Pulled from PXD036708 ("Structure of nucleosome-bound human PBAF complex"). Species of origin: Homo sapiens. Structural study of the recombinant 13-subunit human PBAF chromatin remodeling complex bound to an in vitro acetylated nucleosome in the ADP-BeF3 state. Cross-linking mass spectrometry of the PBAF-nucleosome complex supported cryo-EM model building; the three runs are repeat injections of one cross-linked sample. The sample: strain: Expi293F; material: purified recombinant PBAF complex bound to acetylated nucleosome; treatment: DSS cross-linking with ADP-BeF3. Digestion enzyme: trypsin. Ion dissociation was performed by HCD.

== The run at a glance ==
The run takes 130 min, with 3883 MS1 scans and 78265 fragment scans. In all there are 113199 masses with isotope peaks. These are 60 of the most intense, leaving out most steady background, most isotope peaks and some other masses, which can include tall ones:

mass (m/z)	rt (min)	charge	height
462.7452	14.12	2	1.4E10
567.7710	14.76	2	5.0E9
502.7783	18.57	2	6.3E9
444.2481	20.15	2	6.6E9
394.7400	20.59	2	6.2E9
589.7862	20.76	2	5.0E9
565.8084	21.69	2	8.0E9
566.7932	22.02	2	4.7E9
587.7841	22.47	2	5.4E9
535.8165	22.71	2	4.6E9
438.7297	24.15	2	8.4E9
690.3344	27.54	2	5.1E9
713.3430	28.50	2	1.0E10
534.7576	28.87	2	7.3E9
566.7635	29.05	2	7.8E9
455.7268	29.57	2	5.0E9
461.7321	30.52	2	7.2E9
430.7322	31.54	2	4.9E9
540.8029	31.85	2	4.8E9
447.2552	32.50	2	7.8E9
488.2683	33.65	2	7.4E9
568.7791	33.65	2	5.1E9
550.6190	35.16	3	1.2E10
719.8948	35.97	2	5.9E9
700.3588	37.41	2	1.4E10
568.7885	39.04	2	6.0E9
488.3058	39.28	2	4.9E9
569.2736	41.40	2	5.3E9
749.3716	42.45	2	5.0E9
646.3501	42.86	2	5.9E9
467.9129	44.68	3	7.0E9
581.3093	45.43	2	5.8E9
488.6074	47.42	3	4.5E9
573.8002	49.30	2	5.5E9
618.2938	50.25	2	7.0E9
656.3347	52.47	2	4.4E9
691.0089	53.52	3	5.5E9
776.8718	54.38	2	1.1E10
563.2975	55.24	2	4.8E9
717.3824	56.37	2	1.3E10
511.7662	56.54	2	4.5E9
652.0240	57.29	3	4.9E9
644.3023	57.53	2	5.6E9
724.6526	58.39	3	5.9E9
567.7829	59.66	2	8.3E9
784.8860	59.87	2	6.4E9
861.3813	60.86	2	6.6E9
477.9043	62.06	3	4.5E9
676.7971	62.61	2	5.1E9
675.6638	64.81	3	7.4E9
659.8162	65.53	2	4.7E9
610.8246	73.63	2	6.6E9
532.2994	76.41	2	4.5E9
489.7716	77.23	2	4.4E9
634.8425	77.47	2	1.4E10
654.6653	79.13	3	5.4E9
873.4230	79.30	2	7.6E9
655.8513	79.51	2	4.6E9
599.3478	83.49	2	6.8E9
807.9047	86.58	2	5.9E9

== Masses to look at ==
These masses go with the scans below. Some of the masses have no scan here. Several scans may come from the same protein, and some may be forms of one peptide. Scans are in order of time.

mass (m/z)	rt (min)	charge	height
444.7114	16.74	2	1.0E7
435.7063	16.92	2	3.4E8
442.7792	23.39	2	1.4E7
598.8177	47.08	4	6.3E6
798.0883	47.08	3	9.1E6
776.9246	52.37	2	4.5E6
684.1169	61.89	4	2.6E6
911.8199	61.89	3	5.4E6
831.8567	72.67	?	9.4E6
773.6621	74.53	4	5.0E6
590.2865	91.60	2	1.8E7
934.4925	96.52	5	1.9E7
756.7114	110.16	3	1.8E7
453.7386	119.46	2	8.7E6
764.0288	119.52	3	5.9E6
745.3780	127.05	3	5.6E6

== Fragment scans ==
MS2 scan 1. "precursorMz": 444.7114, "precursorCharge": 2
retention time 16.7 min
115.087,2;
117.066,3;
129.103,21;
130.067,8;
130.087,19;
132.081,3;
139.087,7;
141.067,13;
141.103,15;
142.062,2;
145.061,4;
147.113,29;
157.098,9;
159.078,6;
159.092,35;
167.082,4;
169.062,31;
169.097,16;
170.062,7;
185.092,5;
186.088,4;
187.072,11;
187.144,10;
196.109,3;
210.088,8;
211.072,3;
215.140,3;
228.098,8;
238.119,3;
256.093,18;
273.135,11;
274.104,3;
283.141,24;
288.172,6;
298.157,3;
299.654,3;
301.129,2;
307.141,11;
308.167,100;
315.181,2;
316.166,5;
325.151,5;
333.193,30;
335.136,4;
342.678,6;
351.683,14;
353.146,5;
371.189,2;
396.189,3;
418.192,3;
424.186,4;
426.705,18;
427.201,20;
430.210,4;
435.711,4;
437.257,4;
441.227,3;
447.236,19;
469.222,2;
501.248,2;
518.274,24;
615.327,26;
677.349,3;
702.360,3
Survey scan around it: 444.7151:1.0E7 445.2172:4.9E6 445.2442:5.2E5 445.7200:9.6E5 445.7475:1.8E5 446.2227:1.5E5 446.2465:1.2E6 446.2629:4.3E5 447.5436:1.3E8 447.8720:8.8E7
Assignments: 308.167 y5++ | 159.092 immonium W | 169.062 b2-H2O | 333.193 y2 | 147.113 y1 | 615.327 y5 | 283.141 int(PAN) | 518.274 y4 | 129.103 y1-H2O | 447.236 y3 | 130.087 y1-NH3 | 256.093 b3-H2O | 169.097 int(PA) | 141.103 int(PA-CO) | 351.683 y6++ | 273.135 int(NW-CO) | 187.072 b2 | 157.098 int(SP-CO) | 342.678 y6-H2O++ | 159.078 a2 | 185.092 int(SP) | 353.146 b4-H2O | 316.166 y2-NH3 | 145.061 int(GS) | 430.210 y3-NH3 | 167.082 int(SP-H2O) | 435.711 prec-H2O++ | 186.088 int(AN) | 424.186 b5-H2O | 274.104 b3 | 702.360 y6 | 299.654 y5-NH3++ | 117.066 int(GS-CO) | 301.129 int(NW) | 501.248 y4-NH3 | 371.189 y7-H2O++ | 469.222 int(PANW) | 315.181 y2-H2O
Possible peptides:
#1 EGSPANWK - very strong, 99%

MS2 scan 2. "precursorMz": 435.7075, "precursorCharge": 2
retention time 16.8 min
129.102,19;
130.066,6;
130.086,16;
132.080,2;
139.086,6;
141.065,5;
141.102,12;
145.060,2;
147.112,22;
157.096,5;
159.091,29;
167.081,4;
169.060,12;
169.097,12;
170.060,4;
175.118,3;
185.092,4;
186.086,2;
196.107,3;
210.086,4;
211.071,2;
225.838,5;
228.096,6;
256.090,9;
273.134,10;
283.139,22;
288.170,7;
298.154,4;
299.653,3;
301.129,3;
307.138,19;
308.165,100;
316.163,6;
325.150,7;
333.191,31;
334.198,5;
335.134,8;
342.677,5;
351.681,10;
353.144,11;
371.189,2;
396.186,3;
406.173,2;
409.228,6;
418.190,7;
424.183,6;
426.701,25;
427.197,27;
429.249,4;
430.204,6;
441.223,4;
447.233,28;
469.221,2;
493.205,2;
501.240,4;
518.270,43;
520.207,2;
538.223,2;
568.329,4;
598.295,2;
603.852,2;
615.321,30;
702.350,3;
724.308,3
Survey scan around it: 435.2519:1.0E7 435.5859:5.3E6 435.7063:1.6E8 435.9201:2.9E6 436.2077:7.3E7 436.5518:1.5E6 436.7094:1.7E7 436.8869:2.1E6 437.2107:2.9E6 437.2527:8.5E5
Compared with scan 1, the neutral mass is about 18.01 Da lighter. Recurring here: that scan's y1, y2, y3, y4, y5, y5++, y6 and y6++. Moved by the same mass: scan 1's b2 to 169.060, b3 to 256.090.
Assignments: 308.165 y5++ | 518.270 y4 | 333.191 y2 | 615.321 y5 | 159.091 immonium W | 447.233 y3 | 427.197 prec-NH3++ | 426.701 prec-H2O++ | 147.112 y1 | 283.139 int(PAN) | 129.102 y1-H2O | 130.086 y1-NH3 | 169.060 b2 | 169.097 int(PA) | 141.102 int(PA-CO) | 353.144 b4 | 351.681 y6++ | 273.134 int(NW-CO) | 256.090 b3 | 335.134 b4-H2O | 325.150 a4 | 424.183 b5 | 316.163 y2-NH3 | 430.204 y3-NH3 | 228.096 a3 | 342.677 y6-H2O++ | 141.065 a2 | 157.096 int(SP-CO) | 167.081 int(SP-H2O) | 185.092 int(SP) | 501.240 y4-NH3 | 396.186 a5 | 299.653 y5-NH3++ | 702.350 y6 | 724.308 b7 | 301.129 int(NW) | 598.295 y5-NH3 | 186.086 int(AN) | 406.173 b5-H2O | 371.189 y7-H2O++ | 538.223 b6 | 469.221 int(PANW) | 145.060 int(GS)
Possible peptides:
#1 [-18.0106]-EGSPANWK - moderate, 75%

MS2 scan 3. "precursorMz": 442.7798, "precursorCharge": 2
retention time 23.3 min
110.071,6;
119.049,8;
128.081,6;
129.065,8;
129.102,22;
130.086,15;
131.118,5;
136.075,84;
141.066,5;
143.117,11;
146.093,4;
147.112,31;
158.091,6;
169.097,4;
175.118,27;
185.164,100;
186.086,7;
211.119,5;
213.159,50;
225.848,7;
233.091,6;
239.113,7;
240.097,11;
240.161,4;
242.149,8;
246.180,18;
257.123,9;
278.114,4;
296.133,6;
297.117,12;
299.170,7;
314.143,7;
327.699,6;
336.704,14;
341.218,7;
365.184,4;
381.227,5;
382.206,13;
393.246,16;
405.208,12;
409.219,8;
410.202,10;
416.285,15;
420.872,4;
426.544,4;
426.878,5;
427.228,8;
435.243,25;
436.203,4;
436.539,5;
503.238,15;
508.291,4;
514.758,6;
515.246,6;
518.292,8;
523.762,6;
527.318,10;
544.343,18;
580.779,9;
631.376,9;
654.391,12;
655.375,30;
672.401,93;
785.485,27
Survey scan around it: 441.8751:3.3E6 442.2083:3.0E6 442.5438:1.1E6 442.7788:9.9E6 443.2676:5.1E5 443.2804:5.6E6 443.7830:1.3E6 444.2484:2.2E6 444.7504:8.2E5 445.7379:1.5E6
Assignments: 185.164 a2 | 672.401 y6 | 213.159 b2 | 147.112 y1 | 655.375 y6-NH3 | 785.485 y7 | 129.102 y1-H2O | 544.343 y5 | 246.180 y2 | 393.246 y7++ | 130.086 y1-NH3 | 416.285 y4 | 336.704 y6++ | 527.318 y5-NH3 | 257.123 int(QQ) | 427.228 int(LQQG) | 242.149 int(LQ) | 299.170 int(QGI) | 314.143 int(QQG) | 186.086 int(QG) | 341.218 b3 | 158.091 int(QG-CO) | 508.291 b5-H2O
Possible peptides:
#1 VLQQGIVK - very strong, 99%

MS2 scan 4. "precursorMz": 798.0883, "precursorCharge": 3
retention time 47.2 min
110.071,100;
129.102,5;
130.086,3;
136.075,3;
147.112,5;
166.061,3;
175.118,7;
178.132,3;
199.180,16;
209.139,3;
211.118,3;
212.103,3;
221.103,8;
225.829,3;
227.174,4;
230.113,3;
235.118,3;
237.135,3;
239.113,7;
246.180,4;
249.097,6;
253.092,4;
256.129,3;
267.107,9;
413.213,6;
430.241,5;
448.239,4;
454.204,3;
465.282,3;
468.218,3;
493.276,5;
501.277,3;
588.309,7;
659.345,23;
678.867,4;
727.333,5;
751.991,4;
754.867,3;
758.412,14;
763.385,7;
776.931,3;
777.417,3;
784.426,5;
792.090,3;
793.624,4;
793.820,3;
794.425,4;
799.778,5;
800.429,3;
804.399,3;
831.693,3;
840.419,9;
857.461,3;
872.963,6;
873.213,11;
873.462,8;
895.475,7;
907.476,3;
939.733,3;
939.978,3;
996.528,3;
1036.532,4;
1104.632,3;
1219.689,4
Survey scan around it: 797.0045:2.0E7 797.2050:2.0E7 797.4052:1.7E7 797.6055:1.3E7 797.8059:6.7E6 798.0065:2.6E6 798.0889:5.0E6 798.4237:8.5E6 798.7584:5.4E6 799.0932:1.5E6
Assignments: 110.071 immonium H | 840.419 b9 | 147.112 y1 | 727.333 b8 | 129.102 y1-H2O | 1219.689 y11 | 678.867 y12++ | 246.180 y2 | 1036.532 b11 | 212.103 int(GAT-H2O) | 130.086 y1-NH3 | 1104.632 y10 | 754.867 b15++ | 136.075 immonium Y | 230.113 int(GAT) | 792.090 prec-H2O+++ | 454.204 b5 | 776.931 y14++ | 804.399 b16++
Possible peptides:
#1 SGATHTTAIPVHDGYVLQQGIVK - strong, 90%

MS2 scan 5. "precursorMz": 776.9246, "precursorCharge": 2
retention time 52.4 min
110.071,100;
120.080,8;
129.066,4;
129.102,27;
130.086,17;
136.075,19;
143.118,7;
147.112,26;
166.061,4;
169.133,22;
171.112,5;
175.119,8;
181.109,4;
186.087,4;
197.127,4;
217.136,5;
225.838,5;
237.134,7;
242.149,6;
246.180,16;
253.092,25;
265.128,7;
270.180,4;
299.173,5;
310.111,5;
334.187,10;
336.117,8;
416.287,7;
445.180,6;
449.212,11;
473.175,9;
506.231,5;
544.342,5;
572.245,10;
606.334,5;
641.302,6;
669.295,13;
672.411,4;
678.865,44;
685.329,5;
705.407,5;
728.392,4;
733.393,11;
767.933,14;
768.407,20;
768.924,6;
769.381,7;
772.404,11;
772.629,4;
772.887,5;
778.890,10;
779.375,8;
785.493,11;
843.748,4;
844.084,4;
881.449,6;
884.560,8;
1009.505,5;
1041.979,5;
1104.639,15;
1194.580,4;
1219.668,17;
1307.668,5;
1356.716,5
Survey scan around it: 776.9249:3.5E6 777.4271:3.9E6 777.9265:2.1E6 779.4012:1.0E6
Against scan 3, the neutral mass is about 668.29 Da heavier. Shared peaks include that scan's y1, y2, y4, y5, y6 and y7. Moved by the same mass: scan 3's b2 to 881.449 (b8 here), b3 to 1009.505 (b9 here).
Assignments: 110.071 immonium H | 678.865 y12++ | 129.102 y1-H2O | 147.112 y1 | 253.092 int(HD) | 169.133 a2 | 768.407 prec-NH3++ | 136.075 immonium Y | 1219.668 y11 | 130.086 y1-NH3 | 246.180 y2 | 1104.639 y10 | 767.933 prec-H2O++ | 669.295 b6 | 449.212 b4 | 785.493 y7 | 334.187 b3 | 473.175 int(HDGY) | 884.560 y8 | 336.117 int(DGY) | 416.287 y4 | 237.134 int(VH) | 143.118 int(GI-CO) | 881.449 b8 | 641.302 a6 | 242.149 int(LQ) | 299.173 int(QGI) | 171.112 int(GI) | 1009.505 b9 | 1307.668 b12 | 506.231 b5 | 310.111 int(HDG) | 544.342 y5 | 1356.716 y12 | 197.127 b2 | 186.087 int(QG) | 728.392 y13++ | 1194.580 b11 | 270.180 int(GIV) | 672.411 y6
Possible peptides:
#1 PVHDGYVLQQGIVK - very strong, 99%

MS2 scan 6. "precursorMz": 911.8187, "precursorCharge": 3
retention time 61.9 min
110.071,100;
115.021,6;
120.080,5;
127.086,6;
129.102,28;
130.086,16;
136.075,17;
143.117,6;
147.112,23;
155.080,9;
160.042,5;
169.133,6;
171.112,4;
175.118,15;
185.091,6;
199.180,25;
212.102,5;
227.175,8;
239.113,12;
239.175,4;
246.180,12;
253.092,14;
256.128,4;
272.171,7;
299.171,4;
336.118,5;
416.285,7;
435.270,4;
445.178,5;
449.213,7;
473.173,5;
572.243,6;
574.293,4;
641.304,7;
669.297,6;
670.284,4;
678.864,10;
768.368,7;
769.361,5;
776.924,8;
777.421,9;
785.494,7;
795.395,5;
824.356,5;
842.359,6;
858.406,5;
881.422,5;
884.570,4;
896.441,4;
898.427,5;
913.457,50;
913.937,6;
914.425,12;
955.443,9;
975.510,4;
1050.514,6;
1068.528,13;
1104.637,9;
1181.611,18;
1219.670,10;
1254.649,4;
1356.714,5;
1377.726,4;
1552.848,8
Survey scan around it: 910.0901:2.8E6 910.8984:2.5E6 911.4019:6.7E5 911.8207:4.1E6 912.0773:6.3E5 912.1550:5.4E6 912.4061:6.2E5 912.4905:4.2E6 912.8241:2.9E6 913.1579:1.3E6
Relative to scan 4, the neutral mass is about 341.19 Da heavier. Shared peaks include that scan's y1, y2, y10, y11, y12++ and y14++. Moved by the same mass: that scan's b5 to 795.395 (b8 here), b8 to 1068.528 (b11 here), b9 to 1181.611 (b12 here), b11 to 1377.726 (b14 here).
Assignments: 110.071 immonium H | 129.102 y1-H2O | 199.180 a2 | 147.112 y1 | 1181.611 b12 | 136.075 immonium Y | 130.086 y1-NH3 | 253.092 int(HD) | 1068.528 b11 | 246.180 y2 | 239.113 int(TH) | 1219.670 y11 | 678.864 y12++ | 777.421 y14++ isotope | 1104.637 y10 | 227.175 b2 | 1552.848 y14 | 776.924 y14++ | 449.213 int(PVHD) | 416.285 y4 | 669.297 int(PVHDGY) | 1050.514 b11-H2O | 143.117 int(GI-CO) | 473.173 int(HDGY) | 1356.714 y12 | 795.395 b8 | 336.118 int(DGY) | 299.171 int(QGI) | 1377.726 b14 | 171.112 int(GI) | 896.441 b9
Possible peptides:
#1 ILDSGATHTTAIPVHDGYVLQQGIVK - very strong, 99%

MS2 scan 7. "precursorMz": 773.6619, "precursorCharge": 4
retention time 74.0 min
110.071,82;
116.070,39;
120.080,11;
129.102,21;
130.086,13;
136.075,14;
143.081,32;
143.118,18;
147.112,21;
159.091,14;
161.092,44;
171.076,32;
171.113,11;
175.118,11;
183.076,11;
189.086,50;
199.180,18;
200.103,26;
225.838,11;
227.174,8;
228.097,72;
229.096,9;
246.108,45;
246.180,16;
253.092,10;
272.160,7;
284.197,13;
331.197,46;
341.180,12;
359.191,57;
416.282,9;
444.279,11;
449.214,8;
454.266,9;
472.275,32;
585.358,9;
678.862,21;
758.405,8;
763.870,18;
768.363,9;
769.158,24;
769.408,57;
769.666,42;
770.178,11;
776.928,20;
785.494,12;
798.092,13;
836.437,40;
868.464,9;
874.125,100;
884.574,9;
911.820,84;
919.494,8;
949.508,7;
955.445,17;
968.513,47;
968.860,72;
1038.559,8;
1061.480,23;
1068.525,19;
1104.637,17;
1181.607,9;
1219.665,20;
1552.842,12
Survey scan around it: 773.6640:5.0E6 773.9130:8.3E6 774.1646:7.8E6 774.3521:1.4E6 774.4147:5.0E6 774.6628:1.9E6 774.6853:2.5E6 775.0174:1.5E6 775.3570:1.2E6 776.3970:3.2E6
Compared with scan 6, the neutral mass is about 358.18 Da heavier. Shared peaks include scan 6's y1, y2, y4, y10, y11, y12++, y14 and y14++. Moved by the same mass: scan 6's b2 to 585.358 (b6 here).
Assignments: 874.125 y25+++ | 911.820 y26+++ | 110.071 immonium H | 228.097 b3-H2O | 359.191 b4 | 769.408 prec-NH3++++ | 189.086 b2 | 968.513 y28+++ | 331.197 a4 | 246.108 b3 | 161.092 a2 | 769.666 prec-NH3++++ isotope | 836.437 y24+++ | 472.275 b5 | 171.076 b2-H2O | 769.158 prec-H2O++++ | 129.102 y1-H2O | 678.862 y12++ | 147.112 y1 | 776.928 y14++ | 1219.665 y11 | 143.118 int(GL-CO) | 199.180 int(LI-CO) | 1104.637 y10 | 246.180 y2 | 136.075 immonium Y | 798.092 y23+++ | 284.197 int(GLI) | 130.086 y1-NH3 | 341.180 b4-H2O | 1552.842 y14 | 785.494 y7 | 444.279 a5 | 171.113 int(GL) | 253.092 int(HD) | 454.266 b5-H2O | 868.464 b18++ | 416.282 y4 | 585.358 b6 | 449.214 int(PVHD) | 1038.559 y19++ | 227.174 int(LI) | 272.160 int(TGL)
Possible peptides:
#1 STGLILDSGATHTTAIPVHDGYVLQQGIVK - very strong, 99%

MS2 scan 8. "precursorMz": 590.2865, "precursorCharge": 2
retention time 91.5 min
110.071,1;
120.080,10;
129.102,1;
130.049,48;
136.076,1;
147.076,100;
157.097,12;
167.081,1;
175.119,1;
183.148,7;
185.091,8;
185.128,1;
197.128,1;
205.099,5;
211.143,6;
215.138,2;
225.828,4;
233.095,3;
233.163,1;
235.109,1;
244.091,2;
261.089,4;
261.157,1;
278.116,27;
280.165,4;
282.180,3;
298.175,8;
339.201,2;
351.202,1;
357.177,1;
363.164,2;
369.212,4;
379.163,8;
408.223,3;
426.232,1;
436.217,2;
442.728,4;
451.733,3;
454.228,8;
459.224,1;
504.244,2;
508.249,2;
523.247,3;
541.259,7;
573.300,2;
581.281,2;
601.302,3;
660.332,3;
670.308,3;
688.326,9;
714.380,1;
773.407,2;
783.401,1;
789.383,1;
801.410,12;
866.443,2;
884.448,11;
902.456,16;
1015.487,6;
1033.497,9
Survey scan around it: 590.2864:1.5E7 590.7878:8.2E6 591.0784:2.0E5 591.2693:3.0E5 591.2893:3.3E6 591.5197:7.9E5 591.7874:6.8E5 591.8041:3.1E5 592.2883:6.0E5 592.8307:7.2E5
Assignments: 147.076 y1 | 130.049 y1-NH3 | 278.116 y2 | 902.456 b9 | 157.097 a2 | 801.410 b8 | 884.448 b9-H2O | 120.080 immonium F | 688.326 b7 | 1033.497 b10 | 379.163 y3 | 185.091 b2 | 454.228 int(PLAGD) | 298.175 b3 | 541.259 b6 | 183.148 int(PL-CO) | 1015.487 b10-H2O | 211.143 int(PL) | 205.099 int(TM-CO) | 369.212 b4 | 280.165 b3-H2O | 261.089 y2-NH3 | 282.180 int(PLA) | 523.247 b6-H2O | 233.095 int(TM) | 408.223 b5-H2O | 660.332 a7 | 244.091 int(AGD) | 339.201 int(PLAG) | 215.138 int(IT) | 581.281 prec-H2O++ | 167.081 b2-H2O | 426.232 b5 | 357.177 int(LAGD) | 783.401 b8-H2O | 197.128 int(IT-H2O) | 261.157 int(FI) | 233.163 int(FI-CO) | 185.128 int(LA) | 351.202 b4-H2O
Possible peptides:
#1 SPLAGDFITMQ - very strong, 99%

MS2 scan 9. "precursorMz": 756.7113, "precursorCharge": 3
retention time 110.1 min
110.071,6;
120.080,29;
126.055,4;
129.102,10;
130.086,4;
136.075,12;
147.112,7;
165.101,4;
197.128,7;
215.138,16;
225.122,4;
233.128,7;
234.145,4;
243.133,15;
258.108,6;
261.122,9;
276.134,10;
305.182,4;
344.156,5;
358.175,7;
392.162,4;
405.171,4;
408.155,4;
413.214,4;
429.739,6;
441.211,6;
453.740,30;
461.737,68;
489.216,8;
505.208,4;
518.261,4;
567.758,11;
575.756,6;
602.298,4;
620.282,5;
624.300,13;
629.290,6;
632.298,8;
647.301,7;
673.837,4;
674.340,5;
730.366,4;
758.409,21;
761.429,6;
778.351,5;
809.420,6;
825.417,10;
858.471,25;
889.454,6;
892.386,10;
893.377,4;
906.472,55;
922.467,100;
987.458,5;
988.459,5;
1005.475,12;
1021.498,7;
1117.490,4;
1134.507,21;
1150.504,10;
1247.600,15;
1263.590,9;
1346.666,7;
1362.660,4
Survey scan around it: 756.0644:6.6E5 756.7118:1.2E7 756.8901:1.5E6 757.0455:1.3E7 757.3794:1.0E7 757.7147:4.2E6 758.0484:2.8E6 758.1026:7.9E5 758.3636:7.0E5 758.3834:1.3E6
Assignments: 922.467 y8 | 461.737 y8++ | 120.080 immonium F | 858.471 y8-CH4SO | 1134.507 b9 | 215.138 a2 | 1247.600 b10 | 243.133 b2 | 136.075 immonium Y | 1005.475 b8 | 825.417 y7 | 276.134 int(FQ) | 129.102 y1-H2O | 892.386 b7 | 261.122 int(PY) | 197.128 int(VP) | 358.175 int(PPY) | 233.128 int(PY-CO) | 147.112 y1 | 647.301 b5 | 1346.666 b11 | 629.290 b5-H2O | 258.108 int(QE) | 429.739 y8-CH4SO++ | 778.351 b6 | 988.459 b8-NH3 | 987.458 b8-H2O | 130.086 y1-NH3 | 505.208 int(PPYM[+15.9949]) | 305.182 y3 | 518.261 b4 | 234.145 y2 | 413.214 y7++ | 1117.490 b9-NH3 | 225.122 b2-H2O
Possible peptides:
#1 ELFQEMNIELVPPYM[+15.9949]IASK - very strong, 99%

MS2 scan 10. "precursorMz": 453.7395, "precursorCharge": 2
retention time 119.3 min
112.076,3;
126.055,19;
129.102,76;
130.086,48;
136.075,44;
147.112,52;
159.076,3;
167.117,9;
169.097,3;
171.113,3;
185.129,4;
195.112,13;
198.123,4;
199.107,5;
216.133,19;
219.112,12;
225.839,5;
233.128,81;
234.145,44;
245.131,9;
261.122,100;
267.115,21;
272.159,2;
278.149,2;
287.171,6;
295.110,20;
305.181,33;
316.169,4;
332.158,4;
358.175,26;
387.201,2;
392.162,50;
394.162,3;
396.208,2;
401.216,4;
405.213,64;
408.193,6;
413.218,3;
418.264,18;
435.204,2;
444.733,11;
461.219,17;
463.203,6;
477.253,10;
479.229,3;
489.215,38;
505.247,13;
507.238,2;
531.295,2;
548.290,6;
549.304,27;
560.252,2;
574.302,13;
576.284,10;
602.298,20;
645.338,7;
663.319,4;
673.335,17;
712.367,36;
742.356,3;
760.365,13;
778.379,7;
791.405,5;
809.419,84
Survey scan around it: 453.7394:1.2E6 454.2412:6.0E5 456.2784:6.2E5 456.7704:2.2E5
Against scan 9, this peptide measures about 1361.65 Da lighter. Shared peaks include scan 9's y1, y2 and y3.
Assignments: 261.122 int(PY) | 809.419 y7 | 233.128 int(PY-CO) | 129.102 y1-H2O | 405.213 y7++ | 147.112 y1 | 392.162 int(PYM) | 130.086 y1-NH3 | 234.145 y2 | 136.075 immonium Y | 489.215 b4 | 712.367 y6 | 305.181 y3 | 549.304 y5 | 358.175 b3 | 267.115 int(YM-CO) | 295.110 int(YM) | 602.298 b5 | 216.133 y2-H2O | 418.264 y4 | 673.335 b6 | 461.219 a4 | 505.247 int(PYMI) | 574.302 a5 | 195.112 b2 | 760.365 b7 | 444.733 prec-H2O++ | 576.284 int(PYMIA) | 167.117 a2 | 245.131 int(MI) | 645.338 a6 | 408.193 int(YMI) | 287.171 y3-H2O | 791.405 y7-H2O | 316.169 int(MIA) | 185.129 int(IA) | 663.319 int(PYMIAS) | 159.076 int(AS) | 742.356 b7-H2O | 479.229 int(YMIA) | 531.295 y5-H2O | 272.159 int(IAS) | 396.208 y7-H2O++
Possible peptides:
#1 PPYMIASK - very strong, 99%

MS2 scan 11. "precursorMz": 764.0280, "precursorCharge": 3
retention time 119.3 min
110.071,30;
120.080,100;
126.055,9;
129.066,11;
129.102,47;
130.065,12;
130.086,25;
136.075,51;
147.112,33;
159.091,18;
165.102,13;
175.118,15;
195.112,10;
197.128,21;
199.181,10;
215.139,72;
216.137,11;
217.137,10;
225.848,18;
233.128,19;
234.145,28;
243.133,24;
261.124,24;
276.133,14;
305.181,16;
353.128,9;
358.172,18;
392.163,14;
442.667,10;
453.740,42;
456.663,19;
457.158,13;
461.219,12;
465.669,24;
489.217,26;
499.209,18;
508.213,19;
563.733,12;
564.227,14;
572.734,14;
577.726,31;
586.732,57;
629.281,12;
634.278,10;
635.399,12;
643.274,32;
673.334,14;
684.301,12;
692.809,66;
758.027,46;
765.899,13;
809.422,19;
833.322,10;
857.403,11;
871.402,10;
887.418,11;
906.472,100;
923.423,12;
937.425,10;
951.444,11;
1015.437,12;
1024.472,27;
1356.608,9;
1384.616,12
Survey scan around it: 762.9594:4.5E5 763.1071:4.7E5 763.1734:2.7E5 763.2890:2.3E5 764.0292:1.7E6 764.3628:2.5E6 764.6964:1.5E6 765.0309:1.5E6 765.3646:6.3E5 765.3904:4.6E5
Assignments: 906.472 y8 | 120.080 immonium F | 215.139 a2 | 136.075 immonium Y | 129.102 y1-H2O | 758.027 prec-H2O+++ | 453.740 y8++ | 147.112 y1 | 234.145 y2 | 1024.472 y17++ | 489.217 int(PPYM) | 130.086 y1-NH3 | 261.124 int(PY) | 243.133 b2 | 197.128 int(VP) | 809.422 y7 | 233.128 int(PY-CO) | 358.172 int(PPY) | 305.181 y3 | 673.334 int(PPYMIA) | 392.163 int(PYM) | 276.133 int(FQ) | 1384.616 b11 | 195.112 int(PP) | 1356.608 a11
Possible peptides:
#1 ELFQEMNIELVPPYMIASK and a calcium ion in place of two protons (+37.947 Da), position not fixed by the fragments - weak, 40%

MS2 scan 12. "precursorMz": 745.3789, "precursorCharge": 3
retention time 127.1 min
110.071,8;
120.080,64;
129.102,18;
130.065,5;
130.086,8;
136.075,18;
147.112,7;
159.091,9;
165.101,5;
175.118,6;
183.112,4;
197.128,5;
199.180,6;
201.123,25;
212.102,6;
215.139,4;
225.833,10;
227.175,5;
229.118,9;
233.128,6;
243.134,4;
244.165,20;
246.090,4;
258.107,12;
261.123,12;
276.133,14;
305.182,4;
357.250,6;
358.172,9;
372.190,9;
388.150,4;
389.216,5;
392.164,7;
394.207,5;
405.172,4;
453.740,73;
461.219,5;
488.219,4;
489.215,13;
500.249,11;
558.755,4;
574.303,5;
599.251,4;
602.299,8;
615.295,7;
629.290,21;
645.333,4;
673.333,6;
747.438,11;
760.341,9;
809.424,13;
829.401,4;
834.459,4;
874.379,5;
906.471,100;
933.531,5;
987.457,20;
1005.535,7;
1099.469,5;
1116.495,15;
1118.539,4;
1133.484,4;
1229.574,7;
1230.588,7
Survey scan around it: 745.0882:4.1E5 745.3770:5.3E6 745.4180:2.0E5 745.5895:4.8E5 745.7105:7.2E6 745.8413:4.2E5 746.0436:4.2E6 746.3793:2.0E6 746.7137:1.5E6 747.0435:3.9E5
Assignments: 906.471 y8 | 453.740 y8++ | 120.080 immonium F | 201.123 y4-NH3++ | 629.290 b5 | 987.457 b8 | 129.102 y1-H2O | 136.075 immonium Y | 1116.495 b9 | 276.133 int(FQ) | 489.215 int(PPYM) | 809.424 y7 | 261.123 int(PY) | 258.107 int(QE) | 500.249 b4 | 358.172 int(PPY) | 760.341 b6 | 372.190 b3 | 602.299 int(PPYMI) | 130.086 y1-NH3 | 392.164 int(PYM) | 1230.588 b10 isotope | 147.112 y1 | 1229.574 b10 | 1005.535 y9 | 673.333 int(PPYMIA) | 233.128 int(PY-CO) | 1099.469 b9-NH3 | 389.216 int(LFQ) | 197.128 a2 | 874.379 b7 | 215.139 int(IE-CO) | 243.134 int(IE) | 246.090 int(MN) | 305.182 y3 | 488.219 int(EMNI) | 405.172 int(FQE)
Possible peptides:
#1 [-18.0106]-ELFQEMNIELVPPYMIASK - very weak, 25%

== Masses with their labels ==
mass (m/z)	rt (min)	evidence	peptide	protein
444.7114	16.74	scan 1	EGSPANWK	ACTL6A
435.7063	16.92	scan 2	[-18.0106]-EGSPANWK (uncertain)	ACTL6A, if the peptide is right
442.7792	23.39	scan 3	VLQQGIVK	ACTL6A (or a close relative)
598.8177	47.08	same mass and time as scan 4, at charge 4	SGATHTTAIPVHDGYVLQQGIVK	ACTL6A (or a close relative)
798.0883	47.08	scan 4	SGATHTTAIPVHDGYVLQQGIVK	ACTL6A (or a close relative)
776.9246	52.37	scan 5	PVHDGYVLQQGIVK	ACTL6A (or a close relative)
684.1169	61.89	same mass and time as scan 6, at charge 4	ILDSGATHTTAIPVHDGYVLQQGIVK	ACTL6A
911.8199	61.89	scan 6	ILDSGATHTTAIPVHDGYVLQQGIVK	ACTL6A
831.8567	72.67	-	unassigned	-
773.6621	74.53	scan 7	STGLILDSGATHTTAIPVHDGYVLQQGIVK	ACTL6A
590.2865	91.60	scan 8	SPLAGDFITMQ	ACTL6A
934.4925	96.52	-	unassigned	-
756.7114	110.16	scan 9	ELFQEMNIELVPPYM[+15.9949]IASK	ACTL6A
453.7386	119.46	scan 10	PPYMIASK	ACTL6A
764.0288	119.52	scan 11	ELFQEMNIELVPPYMIASK + a calcium ion in place of two protons (+37.947 Da) (site open) (only a guess)	ACTL6A, if the peptide is right
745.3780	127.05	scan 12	[-18.0106]-ELFQEMNIELVPPYMIASK (only a guess)	ACTL6A, if the peptide is right

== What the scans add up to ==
- Scans 1, 3, 4, 5, 6, 7, 8, 9 and 10: 9 peptides of Actin-like protein 6A (ACTL6A, O96019). These scans cover residues 165-205, 208-226 and 231-238 of its 429 residues. 3 of the peptides could also come from a close relative. Scans 2, 11 and 12 may belong here too.